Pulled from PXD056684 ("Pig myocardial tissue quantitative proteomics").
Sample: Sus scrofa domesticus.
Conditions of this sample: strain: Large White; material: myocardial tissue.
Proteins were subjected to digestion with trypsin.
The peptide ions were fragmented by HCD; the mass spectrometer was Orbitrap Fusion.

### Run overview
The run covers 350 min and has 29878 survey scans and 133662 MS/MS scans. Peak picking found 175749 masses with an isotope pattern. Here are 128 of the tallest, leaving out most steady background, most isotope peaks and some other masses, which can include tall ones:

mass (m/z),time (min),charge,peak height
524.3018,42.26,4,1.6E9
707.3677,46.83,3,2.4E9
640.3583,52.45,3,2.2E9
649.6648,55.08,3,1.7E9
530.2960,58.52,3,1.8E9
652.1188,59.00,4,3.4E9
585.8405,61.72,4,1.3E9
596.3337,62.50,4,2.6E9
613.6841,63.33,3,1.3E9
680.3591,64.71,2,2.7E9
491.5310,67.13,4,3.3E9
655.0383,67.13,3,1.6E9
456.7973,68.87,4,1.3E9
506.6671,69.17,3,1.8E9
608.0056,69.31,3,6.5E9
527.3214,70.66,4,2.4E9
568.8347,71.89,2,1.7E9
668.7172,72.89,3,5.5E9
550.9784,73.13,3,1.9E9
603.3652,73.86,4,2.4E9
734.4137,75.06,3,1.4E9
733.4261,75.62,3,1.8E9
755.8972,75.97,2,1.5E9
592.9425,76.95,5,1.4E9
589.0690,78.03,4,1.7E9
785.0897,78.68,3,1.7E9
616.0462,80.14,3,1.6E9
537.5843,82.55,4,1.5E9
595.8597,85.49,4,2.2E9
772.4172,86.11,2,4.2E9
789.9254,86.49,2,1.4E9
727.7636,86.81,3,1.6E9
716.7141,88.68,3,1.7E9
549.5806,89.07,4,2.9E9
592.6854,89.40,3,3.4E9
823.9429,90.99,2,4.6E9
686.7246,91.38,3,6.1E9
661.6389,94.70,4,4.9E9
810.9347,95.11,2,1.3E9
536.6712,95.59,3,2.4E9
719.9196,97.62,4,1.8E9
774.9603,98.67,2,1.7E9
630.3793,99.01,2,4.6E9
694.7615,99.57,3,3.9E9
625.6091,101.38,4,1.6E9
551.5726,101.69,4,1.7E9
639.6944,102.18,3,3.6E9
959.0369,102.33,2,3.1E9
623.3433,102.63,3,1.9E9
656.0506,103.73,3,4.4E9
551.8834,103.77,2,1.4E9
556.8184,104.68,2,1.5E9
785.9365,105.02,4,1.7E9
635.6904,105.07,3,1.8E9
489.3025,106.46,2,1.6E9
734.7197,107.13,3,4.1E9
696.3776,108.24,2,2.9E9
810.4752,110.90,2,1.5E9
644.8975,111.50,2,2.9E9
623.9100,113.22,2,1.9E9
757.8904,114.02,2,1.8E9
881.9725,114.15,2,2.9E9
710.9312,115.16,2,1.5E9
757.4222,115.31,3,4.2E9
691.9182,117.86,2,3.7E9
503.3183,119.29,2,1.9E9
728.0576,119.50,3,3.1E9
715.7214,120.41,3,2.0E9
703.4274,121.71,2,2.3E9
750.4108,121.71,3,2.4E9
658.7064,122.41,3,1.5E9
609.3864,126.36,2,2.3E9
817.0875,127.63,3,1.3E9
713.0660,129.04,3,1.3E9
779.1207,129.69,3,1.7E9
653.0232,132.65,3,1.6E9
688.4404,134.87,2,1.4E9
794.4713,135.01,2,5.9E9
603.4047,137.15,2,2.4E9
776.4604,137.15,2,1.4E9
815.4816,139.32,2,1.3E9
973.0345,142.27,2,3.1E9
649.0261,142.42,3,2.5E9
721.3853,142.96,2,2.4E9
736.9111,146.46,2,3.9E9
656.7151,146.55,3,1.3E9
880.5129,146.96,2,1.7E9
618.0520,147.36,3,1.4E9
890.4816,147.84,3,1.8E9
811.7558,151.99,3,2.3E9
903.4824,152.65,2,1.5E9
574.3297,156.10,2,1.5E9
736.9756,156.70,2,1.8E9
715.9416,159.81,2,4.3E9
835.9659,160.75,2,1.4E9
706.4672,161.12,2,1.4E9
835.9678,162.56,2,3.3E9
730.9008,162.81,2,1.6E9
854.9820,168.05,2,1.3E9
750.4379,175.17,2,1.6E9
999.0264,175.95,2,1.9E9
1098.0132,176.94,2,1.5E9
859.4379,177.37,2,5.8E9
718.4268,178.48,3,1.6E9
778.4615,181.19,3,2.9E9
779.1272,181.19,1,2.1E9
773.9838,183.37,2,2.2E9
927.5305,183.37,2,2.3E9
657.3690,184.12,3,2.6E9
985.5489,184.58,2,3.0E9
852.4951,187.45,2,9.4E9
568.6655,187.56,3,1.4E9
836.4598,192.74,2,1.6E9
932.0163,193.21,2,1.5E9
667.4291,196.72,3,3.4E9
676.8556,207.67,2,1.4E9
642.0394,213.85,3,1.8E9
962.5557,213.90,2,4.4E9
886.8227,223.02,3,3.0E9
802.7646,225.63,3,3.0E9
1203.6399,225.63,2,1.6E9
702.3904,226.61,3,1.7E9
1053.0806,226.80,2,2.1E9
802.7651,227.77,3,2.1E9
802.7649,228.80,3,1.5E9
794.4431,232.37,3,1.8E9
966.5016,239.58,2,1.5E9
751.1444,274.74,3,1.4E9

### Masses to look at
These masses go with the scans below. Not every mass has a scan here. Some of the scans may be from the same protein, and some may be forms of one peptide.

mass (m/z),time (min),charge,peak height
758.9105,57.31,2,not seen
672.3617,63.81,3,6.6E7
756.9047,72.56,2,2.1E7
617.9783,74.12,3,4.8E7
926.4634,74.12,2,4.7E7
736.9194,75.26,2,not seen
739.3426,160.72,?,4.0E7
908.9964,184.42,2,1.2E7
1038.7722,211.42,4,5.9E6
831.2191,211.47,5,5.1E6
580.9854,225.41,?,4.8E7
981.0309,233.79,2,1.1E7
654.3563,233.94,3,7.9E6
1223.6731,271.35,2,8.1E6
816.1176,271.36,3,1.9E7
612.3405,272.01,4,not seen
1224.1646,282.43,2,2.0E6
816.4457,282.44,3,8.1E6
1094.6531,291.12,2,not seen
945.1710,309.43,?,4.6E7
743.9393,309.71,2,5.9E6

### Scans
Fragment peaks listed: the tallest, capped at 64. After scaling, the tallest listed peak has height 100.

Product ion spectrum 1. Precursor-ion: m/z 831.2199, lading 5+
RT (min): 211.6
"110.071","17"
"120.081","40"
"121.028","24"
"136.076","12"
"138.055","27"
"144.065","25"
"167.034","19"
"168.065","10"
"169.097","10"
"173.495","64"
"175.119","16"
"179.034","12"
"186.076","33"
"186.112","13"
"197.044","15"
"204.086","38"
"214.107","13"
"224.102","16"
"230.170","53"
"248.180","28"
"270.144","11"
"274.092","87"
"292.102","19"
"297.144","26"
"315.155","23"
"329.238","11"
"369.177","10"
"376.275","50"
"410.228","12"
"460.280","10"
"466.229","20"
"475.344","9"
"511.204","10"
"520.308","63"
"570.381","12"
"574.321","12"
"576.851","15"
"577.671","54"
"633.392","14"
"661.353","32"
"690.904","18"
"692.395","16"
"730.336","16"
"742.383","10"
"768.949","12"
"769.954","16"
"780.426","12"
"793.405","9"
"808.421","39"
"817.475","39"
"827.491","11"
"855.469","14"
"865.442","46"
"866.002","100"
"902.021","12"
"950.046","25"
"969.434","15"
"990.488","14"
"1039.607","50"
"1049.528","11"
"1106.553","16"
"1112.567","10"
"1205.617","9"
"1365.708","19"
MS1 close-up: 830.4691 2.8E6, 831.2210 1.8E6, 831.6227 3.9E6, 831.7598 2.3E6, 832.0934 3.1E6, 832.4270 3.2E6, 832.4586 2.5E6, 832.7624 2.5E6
What each peak is: none
Likeliest peptide: no reliable match

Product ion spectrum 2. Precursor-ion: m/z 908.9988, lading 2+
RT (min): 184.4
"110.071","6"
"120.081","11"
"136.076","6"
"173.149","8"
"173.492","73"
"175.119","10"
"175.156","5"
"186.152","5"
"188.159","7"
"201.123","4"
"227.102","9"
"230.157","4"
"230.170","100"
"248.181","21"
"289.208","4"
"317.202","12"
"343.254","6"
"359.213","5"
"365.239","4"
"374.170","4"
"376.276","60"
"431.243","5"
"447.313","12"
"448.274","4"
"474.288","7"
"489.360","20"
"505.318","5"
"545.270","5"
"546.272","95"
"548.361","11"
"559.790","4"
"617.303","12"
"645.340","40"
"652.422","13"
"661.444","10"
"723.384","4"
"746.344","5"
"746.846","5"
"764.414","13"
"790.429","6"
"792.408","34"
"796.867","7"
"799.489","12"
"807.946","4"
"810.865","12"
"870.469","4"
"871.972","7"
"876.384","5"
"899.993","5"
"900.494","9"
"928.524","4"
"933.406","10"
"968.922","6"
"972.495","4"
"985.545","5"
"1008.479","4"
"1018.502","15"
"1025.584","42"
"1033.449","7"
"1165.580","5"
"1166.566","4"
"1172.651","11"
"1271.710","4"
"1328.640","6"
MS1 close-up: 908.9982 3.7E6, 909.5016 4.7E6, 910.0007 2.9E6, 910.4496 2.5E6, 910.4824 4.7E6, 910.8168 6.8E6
What each peak is: {"y1 +K[+229.1629]": 376.276, "y2 +L": 489.360, "y3 +Y": 652.422, "y4 +F": 799.489, "y5 +E": 928.524, "y6 +P": 1025.584, "y7 +F": 1172.651, "b1 +[+229.1629]-S": 317.202, "b2 +N": 431.243, "b3 +D": 546.272, "b4 +V": 645.340, "b5 +F": 792.408, "b7 +PE": 1018.502, "b8 +F": 1165.580, "b9 +Y": 1328.640, "a1": 289.208, "a5": 764.414, "precursor-H2O^2": 899.993, "int PE": 227.102, "int FPE": 374.170, "imm(F)": 120.081, "imm(Y)": 136.076, "cleaved tag": 230.170, "precursor-H2O^2 iso1": 900.494}
Likeliest peptide: [+229.1629]-SNDVFPEFYLK[+229.1629]
How sure: very strong, 99%
From: Collagen alpha-3(VI) chain (A0A8D1GXN3)

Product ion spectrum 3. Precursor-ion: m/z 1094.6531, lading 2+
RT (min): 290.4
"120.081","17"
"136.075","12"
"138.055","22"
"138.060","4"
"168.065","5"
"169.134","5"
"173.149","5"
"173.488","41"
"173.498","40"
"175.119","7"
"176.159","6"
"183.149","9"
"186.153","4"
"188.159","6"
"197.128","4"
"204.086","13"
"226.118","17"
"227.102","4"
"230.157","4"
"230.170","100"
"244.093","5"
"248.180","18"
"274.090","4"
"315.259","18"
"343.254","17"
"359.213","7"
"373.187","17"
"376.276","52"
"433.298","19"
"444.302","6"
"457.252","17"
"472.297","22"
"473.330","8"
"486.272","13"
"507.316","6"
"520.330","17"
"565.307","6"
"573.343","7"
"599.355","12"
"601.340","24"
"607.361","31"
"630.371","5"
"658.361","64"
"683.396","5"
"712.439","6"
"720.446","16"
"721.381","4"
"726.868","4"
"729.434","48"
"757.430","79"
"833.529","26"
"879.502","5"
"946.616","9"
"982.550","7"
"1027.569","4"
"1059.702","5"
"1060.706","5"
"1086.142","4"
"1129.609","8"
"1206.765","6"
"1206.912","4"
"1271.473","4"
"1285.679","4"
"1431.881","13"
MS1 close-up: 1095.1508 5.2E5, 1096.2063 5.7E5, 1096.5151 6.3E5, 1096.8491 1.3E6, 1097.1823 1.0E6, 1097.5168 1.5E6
What each peak is: {"y1 +K[+229.1629]": 376.276, "y2 +G": 433.298, "y3 +S": 520.330, "y4 +S": 607.361, "y5 +I": 720.446, "y6 +L": 833.529, "y7 +I": 946.616, "y8 +L": 1059.702, "y9 +F": 1206.765, "y11 +PQ": 1431.881, "b1 +[+229.1629]-I": 343.254, "b2 +E": 472.297, "b3 +E": 601.340, "b4 +G": 658.361, "b5 +V": 757.430, "b7 +PQ": 982.550, "b8 +F": 1129.609, "a1": 315.259, "a2": 444.302, "a3": 573.343, "a5": 729.434, "precursor-NH3^2": 1086.142, "int VP-CO": 169.134, "int VP": 197.128, "int PQ": 226.118, "int PQF": 373.187, "int PQFL": 486.272, "int PQFLI": 599.355, "int PQFLIL": 712.439, "imm(F)": 120.081, "cleaved tag": 230.170, "y8 iso1": 1060.706}
Likeliest peptide: [+229.1629]-IEEGVPQFLILISSGK[+229.1629]
How sure: very strong, 99%
From: Collagen alpha-3(VI) chain (A0A8D1GXN3)

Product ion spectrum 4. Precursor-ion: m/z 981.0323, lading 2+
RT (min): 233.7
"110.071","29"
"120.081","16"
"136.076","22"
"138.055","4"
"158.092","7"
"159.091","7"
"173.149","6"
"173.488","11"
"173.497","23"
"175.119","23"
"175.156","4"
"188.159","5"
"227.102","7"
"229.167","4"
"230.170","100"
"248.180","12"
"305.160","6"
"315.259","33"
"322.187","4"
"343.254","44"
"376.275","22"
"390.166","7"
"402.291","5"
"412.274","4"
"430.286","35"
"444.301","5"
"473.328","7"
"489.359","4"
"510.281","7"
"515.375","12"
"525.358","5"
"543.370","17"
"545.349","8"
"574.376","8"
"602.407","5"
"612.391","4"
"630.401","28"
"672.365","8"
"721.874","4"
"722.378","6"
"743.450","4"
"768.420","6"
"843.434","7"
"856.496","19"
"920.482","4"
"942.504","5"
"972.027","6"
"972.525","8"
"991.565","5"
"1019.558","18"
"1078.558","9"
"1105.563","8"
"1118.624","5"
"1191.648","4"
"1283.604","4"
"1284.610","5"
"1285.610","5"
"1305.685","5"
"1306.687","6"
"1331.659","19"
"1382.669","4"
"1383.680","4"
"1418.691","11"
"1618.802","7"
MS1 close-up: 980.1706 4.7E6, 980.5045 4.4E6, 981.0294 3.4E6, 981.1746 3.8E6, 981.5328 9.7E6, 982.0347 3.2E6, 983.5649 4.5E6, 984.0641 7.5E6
What each peak is: {"y1 +R": 175.119, "y2 +F": 322.187, "y7": 843.434, "y8 +V": 942.504, "y9 +Y": 1105.563, "y11 +PE": 1331.659, "y12 +S": 1418.691, "y14 +SL": 1618.802, "b1 +[+229.1629]-I": 343.254, "b2 +S": 430.286, "b3 +L": 543.370, "b4 +S": 630.401, "b6 +PE": 856.496, "b7 +Y": 1019.558, "b8 +V": 1118.624, "y1-NH3": 158.092, "y2-NH3": 305.160, "b2-H2O": 412.274, "b3-H2O": 525.358, "b4-H2O": 612.391, "a1": 315.259, "a2": 402.291, "a3": 515.375, "a4": 602.407, "a7": 991.565, "precursor-H2O^2": 972.027, "precursor-NH3^2": 972.525, "int PE": 227.102, "int PEY": 390.166, "imm(F)": 120.081, "imm(Y)": 136.076, "cleaved tag": 230.170}
Likeliest peptide: [+229.1629]-ISLSPEYVFSVSTFR
How sure: very strong, 99%
From: Collagen alpha-3(VI) chain (A0A8D1GXN3)
Another precursor seems to contribute: [+229.1629]-LTTPTYGDLNHLVSATMSGVTTC[+57.0215]LR, 3+, precursor 979.84. Ions: b2 444.301, b3 545.349, b5 743.450, b8 1078.558, b9 1191.648, y12 1283.604, b10 1305.685, y13 1382.669

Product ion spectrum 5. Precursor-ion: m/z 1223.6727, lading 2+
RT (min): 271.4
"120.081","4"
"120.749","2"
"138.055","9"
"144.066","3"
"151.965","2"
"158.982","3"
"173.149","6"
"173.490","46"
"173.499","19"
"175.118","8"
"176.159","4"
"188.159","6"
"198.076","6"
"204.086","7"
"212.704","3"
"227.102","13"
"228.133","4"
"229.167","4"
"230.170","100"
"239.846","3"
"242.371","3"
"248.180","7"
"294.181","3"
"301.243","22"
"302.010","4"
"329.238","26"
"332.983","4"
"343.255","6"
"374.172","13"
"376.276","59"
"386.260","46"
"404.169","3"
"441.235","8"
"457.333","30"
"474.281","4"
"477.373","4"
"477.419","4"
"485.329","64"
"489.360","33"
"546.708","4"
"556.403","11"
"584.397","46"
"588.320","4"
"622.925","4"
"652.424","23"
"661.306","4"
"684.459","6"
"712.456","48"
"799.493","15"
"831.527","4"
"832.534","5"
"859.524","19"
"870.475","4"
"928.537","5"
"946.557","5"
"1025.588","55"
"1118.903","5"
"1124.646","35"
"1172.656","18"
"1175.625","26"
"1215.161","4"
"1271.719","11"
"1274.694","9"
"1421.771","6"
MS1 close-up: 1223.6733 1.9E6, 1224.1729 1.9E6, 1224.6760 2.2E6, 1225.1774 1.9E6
Against scan 2, the neutral mass is about 629.35 Da heavier. Recurring here: scan 2's y1, y2, y3, y4, y5, y6 and y7. Moved by the same mass: scan 2's b1 to 946.557 (b7 here), b3 to 1175.625 (b9 here), b4 to 1274.694 (b10 here), b5 to 1421.771 (b11 here).
What each peak is: {"y1 +K[+229.1629]": 376.276, "y2 +L": 489.360, "y3 +Y": 652.424, "y4 +F": 799.493, "y5 +E": 928.537, "y6 +P": 1025.588, "y7 +F": 1172.656, "y8 +V": 1271.719, "b1 +[+229.1629]-V": 329.238, "b2 +G": 386.260, "b3 +V": 485.329, "b4 +V": 584.397, "b5 +Q": 712.456, "b6 +F": 859.524, "b7 +S": 946.557, "b9 +ND": 1175.625, "b10 +V": 1274.694, "b11 +F": 1421.771, "a1": 301.243, "a3": 457.333, "a4": 556.403, "a5": 684.459, "a6": 831.527, "precursor-NH3^2": 1215.161, "int PE": 227.102, "int VQ": 228.133, "int FPE": 374.172, "imm(F)": 120.081, "cleaved tag": 230.170}
Likeliest peptide: [+229.1629]-VGVVQFSNDVFPEFYLK[+229.1629]
How sure: very strong, 99%
From: Collagen alpha-3(VI) chain (A0A8D1GXN3)

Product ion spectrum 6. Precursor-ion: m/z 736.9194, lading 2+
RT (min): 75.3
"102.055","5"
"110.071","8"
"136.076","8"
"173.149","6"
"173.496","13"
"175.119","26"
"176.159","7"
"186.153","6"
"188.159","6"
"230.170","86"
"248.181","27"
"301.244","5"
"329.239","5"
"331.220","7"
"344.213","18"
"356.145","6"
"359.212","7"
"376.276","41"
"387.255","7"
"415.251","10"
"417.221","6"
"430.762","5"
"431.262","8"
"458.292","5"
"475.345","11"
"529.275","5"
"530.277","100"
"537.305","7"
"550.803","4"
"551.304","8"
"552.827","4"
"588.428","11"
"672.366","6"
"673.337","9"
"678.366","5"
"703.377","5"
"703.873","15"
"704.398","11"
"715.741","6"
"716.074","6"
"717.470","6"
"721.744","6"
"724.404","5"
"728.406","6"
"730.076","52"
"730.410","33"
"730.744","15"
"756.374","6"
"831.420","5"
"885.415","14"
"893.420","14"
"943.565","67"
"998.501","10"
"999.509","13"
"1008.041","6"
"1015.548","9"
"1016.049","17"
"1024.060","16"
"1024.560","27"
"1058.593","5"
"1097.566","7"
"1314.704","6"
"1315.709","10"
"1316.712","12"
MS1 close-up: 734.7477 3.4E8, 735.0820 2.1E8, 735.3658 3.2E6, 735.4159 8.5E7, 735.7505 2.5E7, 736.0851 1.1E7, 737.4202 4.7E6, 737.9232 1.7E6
What each peak is: {"y1 +K[+229.1629]": 376.276, "y2 +V": 475.345, "y3 +L": 588.428, "y4 +E": 717.470, "y6 +PE": 943.565, "y7 +D": 1058.593, "b1 +[+229.1629]-N": 344.213, "b2 +A": 415.251, "b3 +D": 530.277, "b5 +PE": 756.374, "b6 +E": 885.415, "b7 +L": 998.501, "b8 +V": 1097.566, "a2": 387.255, "precursor-NH3^2": 728.406, "int PEE": 356.145, "imm(E)": 102.055, "cleaved tag": 230.170}
Likeliest peptide: [+229.1629]-NADPEELVK[+229.1629]
How sure: very strong, 99%
From: Collagen alpha-3(VI) chain (A0A8D1GXN3)

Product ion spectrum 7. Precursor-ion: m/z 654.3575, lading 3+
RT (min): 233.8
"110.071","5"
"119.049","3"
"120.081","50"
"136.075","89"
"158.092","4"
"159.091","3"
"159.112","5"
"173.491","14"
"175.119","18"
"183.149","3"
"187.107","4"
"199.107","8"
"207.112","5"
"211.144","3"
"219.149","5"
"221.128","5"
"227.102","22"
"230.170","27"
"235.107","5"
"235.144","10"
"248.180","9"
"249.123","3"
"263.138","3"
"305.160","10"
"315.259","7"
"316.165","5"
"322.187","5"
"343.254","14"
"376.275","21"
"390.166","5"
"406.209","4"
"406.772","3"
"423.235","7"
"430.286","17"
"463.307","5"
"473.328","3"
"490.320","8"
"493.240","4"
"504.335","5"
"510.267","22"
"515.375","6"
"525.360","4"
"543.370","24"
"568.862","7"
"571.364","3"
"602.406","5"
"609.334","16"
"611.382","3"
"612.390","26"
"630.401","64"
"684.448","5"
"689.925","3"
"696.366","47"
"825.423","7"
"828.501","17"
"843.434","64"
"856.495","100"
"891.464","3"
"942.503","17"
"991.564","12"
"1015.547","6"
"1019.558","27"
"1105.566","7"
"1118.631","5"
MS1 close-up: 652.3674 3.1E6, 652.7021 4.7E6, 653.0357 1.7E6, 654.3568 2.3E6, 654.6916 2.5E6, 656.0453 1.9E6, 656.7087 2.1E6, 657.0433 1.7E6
Same neutral mass as scan 4, in a different charge state and at about the same time. Recurring here: that scan's b6, b7, b8, y1, y2, y7, y8 and y9.
What each peak is: {"y1 +R": 175.119, "y2 +F": 322.187, "y3 +T": 423.235, "y4 +S": 510.267, "y5 +V": 609.334, "y6 +S": 696.366, "y7 +F": 843.434, "y8 +V": 942.503, "y9 +Y": 1105.566, "b1 +[+229.1629]-I": 343.254, "b2 +S": 430.286, "b3 +L": 543.370, "b4 +S": 630.401, "b6 +PE": 856.495, "b7 +Y": 1019.558, "b8 +V": 1118.631, "y1-NH3": 158.092, "y2-NH3": 305.160, "y3-NH3": 406.209, "y4-NH3": 493.240, "y7-H2O": 825.423, "b3-H2O": 525.360, "b4-H2O": 612.390, "a1": 315.259, "a3": 515.375, "a4": 602.406, "a6": 828.501, "a7": 991.564, "int SV-CO": 159.112, "int SV": 187.107, "int PE-CO": 199.107, "int FS-CO": 207.112, "int TF-CO": 221.128, "int PE": 227.102, "int FS": 235.107, "int YV-CO": 235.144, "int TF": 249.123, "int YV": 263.138, "int PEY": 390.166, "imm(F)": 120.081, "imm(Y)": 136.075, "cleaved tag": 230.170}
Likeliest peptide: [+229.1629]-ISLSPEYVFSVSTFR
How sure: very strong, 99%
From: Collagen alpha-3(VI) chain (A0A8D1GXN3)

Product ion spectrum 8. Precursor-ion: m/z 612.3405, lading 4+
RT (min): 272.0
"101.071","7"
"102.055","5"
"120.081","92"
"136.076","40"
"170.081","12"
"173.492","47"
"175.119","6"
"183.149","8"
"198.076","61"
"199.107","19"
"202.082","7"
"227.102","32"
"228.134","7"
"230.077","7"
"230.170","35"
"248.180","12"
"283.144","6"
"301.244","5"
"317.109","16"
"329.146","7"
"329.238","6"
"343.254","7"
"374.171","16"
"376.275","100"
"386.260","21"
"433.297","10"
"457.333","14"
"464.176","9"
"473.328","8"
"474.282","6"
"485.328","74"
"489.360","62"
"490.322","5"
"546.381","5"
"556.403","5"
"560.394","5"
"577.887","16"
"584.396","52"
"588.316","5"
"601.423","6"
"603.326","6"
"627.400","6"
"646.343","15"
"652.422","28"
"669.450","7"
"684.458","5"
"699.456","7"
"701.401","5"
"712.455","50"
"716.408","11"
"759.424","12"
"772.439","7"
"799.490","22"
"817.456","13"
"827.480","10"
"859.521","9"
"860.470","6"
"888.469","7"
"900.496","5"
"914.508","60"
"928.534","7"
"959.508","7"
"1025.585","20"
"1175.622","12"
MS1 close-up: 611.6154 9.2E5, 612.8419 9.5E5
The same neutral mass as scan 5, at another charge. Recurring here: that scan's b6, b9, y1, y2, y3, y4, y5 and y6.
What each peak is: {"y1 +K[+229.1629]": 376.275, "y2 +L": 489.360, "y3 +Y": 652.422, "y4 +F": 799.490, "y5 +E": 928.534, "y6 +P": 1025.585, "b1 +[+229.1629]-V": 329.238, "b2 +G": 386.260, "b3 +V": 485.328, "b4 +V": 584.396, "b5 +Q": 712.455, "b6 +F": 859.521, "b9 +SND": 1175.622, "a1": 301.244, "a3": 457.333, "a4": 556.403, "a5": 684.458, "int PE-CO": 199.107, "int SN": 202.082, "int PE": 227.102, "int VQ": 228.134, "int ND": 230.077, "int SND": 317.109, "int NDV": 329.146, "int FPE": 374.171, "int FSND": 464.176, "imm(Q)": 101.071, "imm(E)": 102.055, "imm(F)": 120.081, "imm(Y)": 136.076, "cleaved tag": 230.170}
Likeliest peptide: [+229.1629]-VGVVQFSNDVFPEFYLK[+229.1629]
How sure: very strong, 99%
From: Collagen alpha-3(VI) chain (A0A8D1GXN3)

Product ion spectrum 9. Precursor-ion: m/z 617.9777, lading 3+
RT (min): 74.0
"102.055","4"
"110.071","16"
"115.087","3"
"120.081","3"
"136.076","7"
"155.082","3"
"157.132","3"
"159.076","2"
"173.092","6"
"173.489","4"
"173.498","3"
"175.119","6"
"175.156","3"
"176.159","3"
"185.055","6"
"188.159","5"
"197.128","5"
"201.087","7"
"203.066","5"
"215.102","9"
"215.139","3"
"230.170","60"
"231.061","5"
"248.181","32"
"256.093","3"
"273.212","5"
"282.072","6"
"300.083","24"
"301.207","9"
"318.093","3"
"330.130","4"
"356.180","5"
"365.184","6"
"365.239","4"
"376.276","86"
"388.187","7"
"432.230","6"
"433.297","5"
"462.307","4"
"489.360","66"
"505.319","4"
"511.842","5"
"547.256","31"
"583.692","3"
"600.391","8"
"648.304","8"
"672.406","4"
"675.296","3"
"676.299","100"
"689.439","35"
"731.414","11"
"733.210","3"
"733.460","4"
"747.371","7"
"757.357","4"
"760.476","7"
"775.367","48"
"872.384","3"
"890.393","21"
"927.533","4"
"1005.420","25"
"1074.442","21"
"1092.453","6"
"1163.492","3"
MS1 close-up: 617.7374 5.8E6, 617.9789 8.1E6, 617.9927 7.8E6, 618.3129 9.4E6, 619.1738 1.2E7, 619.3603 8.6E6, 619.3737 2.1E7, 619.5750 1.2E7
What each peak is: {"y1 +K[+229.1629]": 376.276, "y2 +L": 489.360, "y4 +AE": 689.439, "y5 +A": 760.476, "b2 +[+229.1629]-SD": 432.230, "b3 +D": 547.256, "b4 +E": 676.299, "b5 +V": 775.367, "b6 +D": 890.393, "b7 +D": 1005.420, "b8 +S": 1092.453, "b9 +A": 1163.492, "y3-H2O": 600.391, "y4-NH3": 672.406, "b5-H2O": 757.357, "b6-H2O": 872.384, "b8-H2O": 1074.442, "a4": 648.304, "a5": 747.371, "int SA": 159.076, "int AE-CO": 173.092, "int DS-H2O": 185.055, "int AE": 201.087, "int DS": 203.066, "int VD": 215.102, "int DD": 231.061, "int DDS-H2O": 300.083, "int DDS": 318.093, "int VDD": 330.130, "imm(E)": 102.055, "cleaved tag": 230.170}
Likeliest peptide: [+229.1629]-SDDEVDDSAAELK[+229.1629]
How sure: very strong, 99%
From: Collagen alpha-3(VI) chain (A0A8D1GXN3)

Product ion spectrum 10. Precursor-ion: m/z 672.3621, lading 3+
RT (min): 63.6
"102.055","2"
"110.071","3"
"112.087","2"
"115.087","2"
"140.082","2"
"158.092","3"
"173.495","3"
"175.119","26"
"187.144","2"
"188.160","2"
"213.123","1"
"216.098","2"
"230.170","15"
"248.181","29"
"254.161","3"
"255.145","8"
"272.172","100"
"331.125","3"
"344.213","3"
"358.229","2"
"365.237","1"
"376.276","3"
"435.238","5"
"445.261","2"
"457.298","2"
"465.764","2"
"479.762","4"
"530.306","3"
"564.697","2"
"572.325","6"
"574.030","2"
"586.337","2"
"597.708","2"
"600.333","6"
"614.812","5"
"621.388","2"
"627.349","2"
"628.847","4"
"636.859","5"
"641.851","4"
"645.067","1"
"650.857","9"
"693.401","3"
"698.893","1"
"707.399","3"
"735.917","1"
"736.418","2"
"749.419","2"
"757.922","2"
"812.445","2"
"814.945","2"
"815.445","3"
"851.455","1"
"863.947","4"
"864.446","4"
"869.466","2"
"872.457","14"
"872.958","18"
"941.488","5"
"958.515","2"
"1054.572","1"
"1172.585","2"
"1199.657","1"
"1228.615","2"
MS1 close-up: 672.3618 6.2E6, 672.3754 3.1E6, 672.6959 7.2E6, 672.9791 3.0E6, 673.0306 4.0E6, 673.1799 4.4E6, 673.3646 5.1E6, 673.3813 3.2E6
What each peak is: {"y1 +R": 175.119, "y2 +P": 272.172, "b1 +[+229.1629]-N": 344.213, "b2 +I": 457.298, "b3 +D": 572.325, "b6 +RTE": 958.515, "b6^2": 479.762, "b8 +LQ": 1199.657, "b8^2": 600.333, "b9^2 +T": 650.857, "b10^2 +I": 707.399, "b11^2 +T": 757.922, "b12^2 +N": 814.945, "b13^2 +D": 872.457, "y1-NH3": 158.092, "y2-H2O": 254.161, "y2-NH3": 255.145, "b5-NH3": 812.445, "b6-NH3": 941.488, "b7-NH3": 1054.572, "b9-H2O^2": 641.851, "b13-NH3^2": 863.947, "int TN": 216.098, "int TND": 331.125, "imm(E)": 102.055, "imm(R-NH3)": 112.087, "cleaved tag": 230.170, "b12^2 iso1": 815.445, "b13-NH3^2 iso1": 864.446, "b13^2 iso1": 872.958}
Likeliest peptide: [+229.1629]-NIDRTELQTITNDPR
How sure: very strong, 99%
From: Collagen alpha-3(VI) chain (A0A8D1GXN3)

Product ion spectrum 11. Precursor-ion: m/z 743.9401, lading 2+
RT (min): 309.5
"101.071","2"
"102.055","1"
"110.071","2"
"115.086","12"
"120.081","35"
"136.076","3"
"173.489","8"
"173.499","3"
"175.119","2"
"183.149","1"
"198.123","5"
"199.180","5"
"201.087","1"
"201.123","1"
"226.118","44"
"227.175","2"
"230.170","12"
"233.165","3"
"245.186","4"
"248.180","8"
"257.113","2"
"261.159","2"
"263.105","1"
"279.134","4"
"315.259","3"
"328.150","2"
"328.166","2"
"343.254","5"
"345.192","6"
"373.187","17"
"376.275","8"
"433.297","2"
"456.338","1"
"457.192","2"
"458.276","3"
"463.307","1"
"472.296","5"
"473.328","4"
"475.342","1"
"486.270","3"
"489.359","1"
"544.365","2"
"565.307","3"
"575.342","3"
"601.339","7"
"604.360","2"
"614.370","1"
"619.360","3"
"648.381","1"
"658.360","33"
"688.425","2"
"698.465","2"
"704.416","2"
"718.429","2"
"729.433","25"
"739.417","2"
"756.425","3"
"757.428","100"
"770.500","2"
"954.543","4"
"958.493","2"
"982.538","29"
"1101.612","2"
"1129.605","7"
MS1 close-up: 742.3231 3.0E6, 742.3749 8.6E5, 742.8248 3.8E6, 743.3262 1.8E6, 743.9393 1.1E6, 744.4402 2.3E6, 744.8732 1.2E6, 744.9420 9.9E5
Compared with scan 3, the neutral mass is about 701.43 Da lighter. Recurring here: that scan's b1, b2, b3, b4, b5, b7 and b8. Shifted by that mass: scan 3's y7 to 245.186 (y2 here).
What each peak is: {"y2 +IL": 245.186, "b1 +[+229.1629]-I": 343.254, "b2 +E": 472.296, "b3 +E": 601.339, "b4 +G": 658.360, "b5 +V": 757.428, "b7 +PQ": 982.538, "b8 +F": 1129.605, "y2-H2O": 227.175, "b5-H2O": 739.417, "a1": 315.259, "a5": 729.433, "a7": 954.543, "a8": 1101.612, "int PQ-CO": 198.123, "int PQ": 226.118, "int FL-CO": 233.165, "int FL": 261.159, "int PQF": 373.187, "int PQFL": 486.270, "imm(Q)": 101.071, "imm(E)": 102.055, "imm(F)": 120.081, "cleaved tag": 230.170}
Likeliest peptide: [+229.1629]-IEEGVPQFLIL
How sure: very strong, 99%
From: Collagen alpha-3(VI) chain (A0A8D1GXN3)

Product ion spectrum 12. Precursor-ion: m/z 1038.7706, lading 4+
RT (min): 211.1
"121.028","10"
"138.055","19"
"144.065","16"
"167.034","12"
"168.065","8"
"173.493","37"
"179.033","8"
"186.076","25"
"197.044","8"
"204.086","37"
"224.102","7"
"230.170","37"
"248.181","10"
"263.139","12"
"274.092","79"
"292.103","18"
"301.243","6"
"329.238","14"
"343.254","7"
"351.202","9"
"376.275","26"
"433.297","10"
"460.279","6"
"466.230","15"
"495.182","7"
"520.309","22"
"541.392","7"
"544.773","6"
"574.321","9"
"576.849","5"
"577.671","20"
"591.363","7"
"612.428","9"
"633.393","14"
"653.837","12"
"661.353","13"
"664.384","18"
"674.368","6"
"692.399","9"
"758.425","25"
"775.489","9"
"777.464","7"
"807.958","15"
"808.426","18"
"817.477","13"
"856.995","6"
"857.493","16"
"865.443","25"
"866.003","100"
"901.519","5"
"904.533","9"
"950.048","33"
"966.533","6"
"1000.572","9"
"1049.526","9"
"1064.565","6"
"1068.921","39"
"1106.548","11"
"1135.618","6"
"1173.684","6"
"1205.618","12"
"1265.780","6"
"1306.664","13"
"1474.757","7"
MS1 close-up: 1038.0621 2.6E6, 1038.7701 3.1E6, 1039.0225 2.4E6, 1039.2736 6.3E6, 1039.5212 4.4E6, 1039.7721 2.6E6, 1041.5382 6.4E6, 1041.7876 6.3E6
What each peak is: {"y1 +K[+229.1629]": 376.275, "y7^2": 520.309, "y8^2 +L": 576.849, "y9 +I": 1265.780, "y9^2": 633.393, "y13^2": 817.477, "y14^2 +P": 866.003, "y14^3": 577.671, "y15^2 +A": 901.519, "y16^2 +P": 950.048, "y17^2 +T": 1000.572, "b1 +[+229.1629]-V": 329.238, "b2 +M": 460.279, "b3 +N": 574.321, "b4 +S": 661.353, "b5 +F": 808.426, "b6 +G": 865.443, "b8 +PS": 1049.526, "b9 +G": 1106.548, "b10 +V": 1205.618, "b11 +T": 1306.664, "b13 +PA": 1474.757, "y14-H2O^2": 856.995, "y14-NH3^2": 857.493, "a1": 301.243, "oxonium HexNAc fragment": 138.055, "oxonium HexNAc fragment": 144.065, "oxonium HexNAc-2H2O": 168.065, "oxonium HexNAc-H2O": 186.076, "oxonium HexNAc": 204.086, "oxonium NeuAc-H2O": 274.092, "oxonium NeuAc": 292.103, "Y0^3": 1068.921, "int PPGV": 351.202, "int PPGVD": 466.230, "cleaved tag": 230.170}
Likeliest peptide: [+229.1629]-VMNSFGPSGVTPAPPGVDILPPSRPEK[+229.1629] plus O-linked sugar of composition HexNAc1Hex1NeuAc2 (+947.323 Da), site not determined
How sure: strong, 90%
From: Collagen alpha-3(VI) chain (A0A8D1GXN3)

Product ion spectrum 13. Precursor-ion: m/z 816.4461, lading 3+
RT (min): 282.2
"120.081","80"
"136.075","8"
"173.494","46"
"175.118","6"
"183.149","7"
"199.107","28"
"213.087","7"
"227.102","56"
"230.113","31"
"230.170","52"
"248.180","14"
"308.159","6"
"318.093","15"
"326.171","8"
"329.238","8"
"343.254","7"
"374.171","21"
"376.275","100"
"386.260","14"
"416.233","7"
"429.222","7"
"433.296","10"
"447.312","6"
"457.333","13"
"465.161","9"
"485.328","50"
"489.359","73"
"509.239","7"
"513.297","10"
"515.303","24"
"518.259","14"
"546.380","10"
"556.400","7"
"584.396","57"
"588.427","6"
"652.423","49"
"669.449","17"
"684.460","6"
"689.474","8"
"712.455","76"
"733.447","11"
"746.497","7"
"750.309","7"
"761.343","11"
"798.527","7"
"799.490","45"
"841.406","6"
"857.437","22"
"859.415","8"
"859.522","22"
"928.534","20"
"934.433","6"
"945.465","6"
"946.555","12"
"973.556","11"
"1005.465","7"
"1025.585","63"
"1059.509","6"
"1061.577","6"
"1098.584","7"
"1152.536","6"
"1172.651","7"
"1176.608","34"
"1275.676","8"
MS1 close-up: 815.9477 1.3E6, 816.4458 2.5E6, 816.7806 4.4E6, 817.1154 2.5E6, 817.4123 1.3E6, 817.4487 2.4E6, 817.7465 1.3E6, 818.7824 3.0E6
Compared with scan 8, this peptide measures about 0.98 Da heavier. Recurring here: scan 8's b5, b6, y1, y2, y3, y4, y5 and y6. Moved by the same mass: that scan's b9 to 1176.608.
What each peak is: {"y1 +K[+229.1629]": 376.275, "y2 +L": 489.359, "y3 +Y": 652.423, "y4 +F": 799.490, "y5 +E": 928.534, "y6 +P": 1025.585, "y6^2": 513.297, "y7 +F": 1172.651, "b1 +[+229.1629]-V": 329.238, "b2 +G": 386.260, "b3 +V": 485.328, "b4 +V": 584.396, "b5 +Q": 712.455, "b6 +F": 859.522, "b7 +S": 946.555, "b8 +N[+0.9840]": 1061.577, "b9 +D": 1176.608, "b10 +V": 1275.676, "a3": 457.333, "a4": 556.400, "a5": 684.460, "int PE-CO": 199.107, "int PE": 227.102, "int SN[+0.9840]D": 318.093, "int FPE": 374.171, "int FSN[+0.9840]D": 465.161, "imm(F)": 120.081, "imm(Y)": 136.075, "cleaved tag": 230.170}
Likeliest peptide: [+229.1629]-VGVVQFSN[+0.9840]DVFPEFYLK[+229.1629]
How sure: very strong, 99%
From: Collagen alpha-3(VI) chain (A0A8D1GXN3)

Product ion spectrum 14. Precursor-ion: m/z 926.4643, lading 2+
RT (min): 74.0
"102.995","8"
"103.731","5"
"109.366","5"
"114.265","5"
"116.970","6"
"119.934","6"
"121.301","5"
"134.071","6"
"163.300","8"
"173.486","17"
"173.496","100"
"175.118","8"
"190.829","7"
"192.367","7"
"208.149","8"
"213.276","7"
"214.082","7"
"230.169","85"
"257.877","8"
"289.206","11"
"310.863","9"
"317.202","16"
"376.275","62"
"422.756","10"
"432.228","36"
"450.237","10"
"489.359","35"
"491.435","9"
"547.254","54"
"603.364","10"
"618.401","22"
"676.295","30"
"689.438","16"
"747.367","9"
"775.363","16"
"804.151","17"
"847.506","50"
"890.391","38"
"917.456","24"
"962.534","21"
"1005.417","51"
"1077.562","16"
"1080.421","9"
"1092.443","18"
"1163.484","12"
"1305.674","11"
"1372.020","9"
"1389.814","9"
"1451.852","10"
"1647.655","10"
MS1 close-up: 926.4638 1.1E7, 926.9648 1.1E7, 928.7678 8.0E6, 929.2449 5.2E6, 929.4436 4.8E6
The same neutral mass as scan 9, at another charge and at about the same time. Shared peaks include scan 9's b5, b6, b7, b8, b9, y1, y2 and y4.
What each peak is: {"y1 +K[+229.1629]": 376.275, "y2 +L": 489.359, "y3 +E": 618.401, "y4 +A": 689.438, "y6 +SA": 847.506, "y7 +D": 962.534, "y8 +D": 1077.562, "y10 +EV": 1305.674, "b1 +[+229.1629]-S": 317.202, "b2 +D": 432.228, "b3 +D": 547.254, "b4 +E": 676.295, "b5 +V": 775.363, "b6 +D": 890.391, "b7 +D": 1005.417, "b8 +S": 1092.443, "b9 +A": 1163.484, "a1": 289.206, "a5": 747.367, "precursor-H2O^2": 917.456, "cleaved tag": 230.169}
Likeliest peptide: [+229.1629]-SDDEVDDSAAELK[+229.1629]
How sure: very strong, 99%
From: Collagen alpha-3(VI) chain (A0A8D1GXN3)

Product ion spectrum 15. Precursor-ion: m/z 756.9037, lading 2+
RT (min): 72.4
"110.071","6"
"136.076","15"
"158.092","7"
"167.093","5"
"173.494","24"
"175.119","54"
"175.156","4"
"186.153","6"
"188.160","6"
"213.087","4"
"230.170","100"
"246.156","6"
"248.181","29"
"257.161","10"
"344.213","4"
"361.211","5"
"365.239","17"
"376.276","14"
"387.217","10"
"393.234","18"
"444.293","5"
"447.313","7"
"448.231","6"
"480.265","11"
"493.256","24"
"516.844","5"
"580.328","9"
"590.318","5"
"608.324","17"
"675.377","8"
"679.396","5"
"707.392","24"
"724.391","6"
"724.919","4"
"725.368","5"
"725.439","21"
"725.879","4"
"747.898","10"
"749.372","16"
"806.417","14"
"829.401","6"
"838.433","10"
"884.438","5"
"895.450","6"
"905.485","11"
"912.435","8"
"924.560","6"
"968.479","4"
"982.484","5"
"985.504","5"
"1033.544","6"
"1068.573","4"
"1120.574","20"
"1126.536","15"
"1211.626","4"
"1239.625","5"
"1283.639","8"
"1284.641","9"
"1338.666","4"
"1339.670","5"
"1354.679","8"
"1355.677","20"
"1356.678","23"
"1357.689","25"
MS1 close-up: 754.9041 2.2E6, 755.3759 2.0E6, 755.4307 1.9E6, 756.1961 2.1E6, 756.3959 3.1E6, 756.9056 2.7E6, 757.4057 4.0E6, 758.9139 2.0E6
What each peak is: {"y1 +R": 175.119, "y4 +GIV": 444.293, "y7 +GSS": 675.377, "y8 +M": 806.417, "y9 +V": 905.485, "y10 +Q": 1033.544, "y11 +S": 1120.574, "b1 +[+229.1629]-Y": 393.234, "b2 +S": 480.265, "b3 +Q": 608.324, "b4 +V": 707.392, "b5 +M": 838.433, "b6 +G": 895.450, "b7 +S": 982.484, "b9 +SG": 1126.536, "b10 +I": 1239.625, "y1-NH3": 158.092, "y2-NH3": 257.161, "b3-H2O": 590.318, "a1": 365.239, "a3": 580.328, "a4": 679.396, "a10": 1211.626, "precursor-H2O^2": 747.898, "imm(Y)": 136.076, "cleaved tag": 230.170}
Likeliest peptide: [+229.1629]-YSQVMGSSGIVR
How sure: very strong, 99%
From: Collagen alpha-3(VI) chain (A0A8D1GXN3)

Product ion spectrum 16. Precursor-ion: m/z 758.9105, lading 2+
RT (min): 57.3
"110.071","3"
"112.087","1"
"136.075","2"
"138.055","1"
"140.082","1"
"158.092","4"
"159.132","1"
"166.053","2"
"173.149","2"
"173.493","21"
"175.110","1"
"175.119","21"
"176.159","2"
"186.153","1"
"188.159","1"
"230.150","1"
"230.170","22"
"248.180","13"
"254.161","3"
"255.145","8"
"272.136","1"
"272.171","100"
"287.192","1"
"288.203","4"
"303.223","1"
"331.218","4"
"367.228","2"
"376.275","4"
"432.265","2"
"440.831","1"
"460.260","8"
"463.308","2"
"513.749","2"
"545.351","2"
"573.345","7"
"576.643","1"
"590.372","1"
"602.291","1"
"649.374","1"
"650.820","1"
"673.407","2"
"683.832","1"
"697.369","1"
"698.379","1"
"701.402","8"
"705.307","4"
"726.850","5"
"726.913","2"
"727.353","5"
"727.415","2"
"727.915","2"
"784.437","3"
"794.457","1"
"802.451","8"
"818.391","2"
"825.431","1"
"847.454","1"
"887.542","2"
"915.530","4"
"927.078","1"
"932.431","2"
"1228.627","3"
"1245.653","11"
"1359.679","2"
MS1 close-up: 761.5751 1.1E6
Against scan 10, the neutral mass is about 498.26 Da lighter. Recurring here: scan 10's y1 and y2. Shifted by that mass: scan 10's b6 to 460.260 (b2 here), b8 to 701.402 (b4 here).
What each peak is: {"y1 +R": 175.119, "y2 +P": 272.171, "y5 +TND": 602.291, "b1 +[+229.1629]-T": 331.218, "b2 +E": 460.260, "b3 +L": 573.345, "b4 +Q": 701.402, "b5 +T": 802.451, "b6 +I": 915.530, "b9 +TND": 1245.653, "y1-NH3": 158.092, "y2-H2O": 254.161, "y2-NH3": 255.145, "y6-H2O": 697.369, "b5-H2O": 784.437, "b9-NH3": 1228.627, "a1": 303.223, "a2": 432.265, "a3": 545.351, "a4": 673.407, "a6": 887.542, "imm(R-NH3)": 112.087, "cleaved tag": 230.170}
Likeliest peptide: [+229.1629]-TELQTITNDPR
How sure: very strong, 99%
From: Collagen alpha-3(VI) chain (A0A8D1GXN3)

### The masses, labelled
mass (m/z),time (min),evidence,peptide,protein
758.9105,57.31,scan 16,[+229.1629]-TELQTITNDPR,Collagen alpha-3(VI) chain (A0A8D1GXN3)
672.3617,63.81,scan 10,[+229.1629]-NIDRTELQTITNDPR,Collagen alpha-3(VI) chain (A0A8D1GXN3)
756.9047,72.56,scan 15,[+229.1629]-YSQVMGSSGIVR,Collagen alpha-3(VI) chain (A0A8D1GXN3)
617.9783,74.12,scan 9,[+229.1629]-SDDEVDDSAAELK[+229.1629],Collagen alpha-3(VI) chain (A0A8D1GXN3)
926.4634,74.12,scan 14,[+229.1629]-SDDEVDDSAAELK[+229.1629],Collagen alpha-3(VI) chain (A0A8D1GXN3)
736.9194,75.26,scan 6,[+229.1629]-NADPEELVK[+229.1629],Collagen alpha-3(VI) chain (A0A8D1GXN3)
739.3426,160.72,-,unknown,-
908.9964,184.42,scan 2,[+229.1629]-SNDVFPEFYLK[+229.1629],Collagen alpha-3(VI) chain (A0A8D1GXN3)
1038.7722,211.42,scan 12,"[+229.1629]-VMNSFGPSGVTPAPPGVDILPPSRPEK[+229.1629] plus O-linked sugar of composition HexNAc1Hex1NeuAc2 (+947.323 Da), site not determined",Collagen alpha-3(VI) chain (A0A8D1GXN3)
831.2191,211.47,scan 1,unknown,-
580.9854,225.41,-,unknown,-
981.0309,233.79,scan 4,[+229.1629]-ISLSPEYVFSVSTFR,Collagen alpha-3(VI) chain (A0A8D1GXN3)
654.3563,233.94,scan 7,[+229.1629]-ISLSPEYVFSVSTFR,Collagen alpha-3(VI) chain (A0A8D1GXN3)
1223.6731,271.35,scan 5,[+229.1629]-VGVVQFSNDVFPEFYLK[+229.1629],Collagen alpha-3(VI) chain (A0A8D1GXN3)
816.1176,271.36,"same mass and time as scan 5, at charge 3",[+229.1629]-VGVVQFSNDVFPEFYLK[+229.1629],Collagen alpha-3(VI) chain (A0A8D1GXN3)
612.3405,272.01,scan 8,[+229.1629]-VGVVQFSNDVFPEFYLK[+229.1629],Collagen alpha-3(VI) chain (A0A8D1GXN3)
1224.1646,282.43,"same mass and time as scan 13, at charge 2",[+229.1629]-VGVVQFSN[+0.9840]DVFPEFYLK[+229.1629],Collagen alpha-3(VI) chain (A0A8D1GXN3)
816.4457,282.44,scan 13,[+229.1629]-VGVVQFSN[+0.9840]DVFPEFYLK[+229.1629],Collagen alpha-3(VI) chain (A0A8D1GXN3)
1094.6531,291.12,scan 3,[+229.1629]-IEEGVPQFLILISSGK[+229.1629],Collagen alpha-3(VI) chain (A0A8D1GXN3)
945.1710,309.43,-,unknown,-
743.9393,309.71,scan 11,[+229.1629]-IEEGVPQFLIL,Collagen alpha-3(VI) chain (A0A8D1GXN3)

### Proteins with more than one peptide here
- Scans 2, 3, 4, 5, 6, 7, 8, 9, 10, 11, 12, 13, 14, 15 and 16: 11 peptides of Collagen alpha-3(VI) chain (A0A8D1GXN3). These scans cover residues 834-862, 874-897, 977-993, 1061-1072, 1079-1093 and 1111-1137 of its 2697 residues.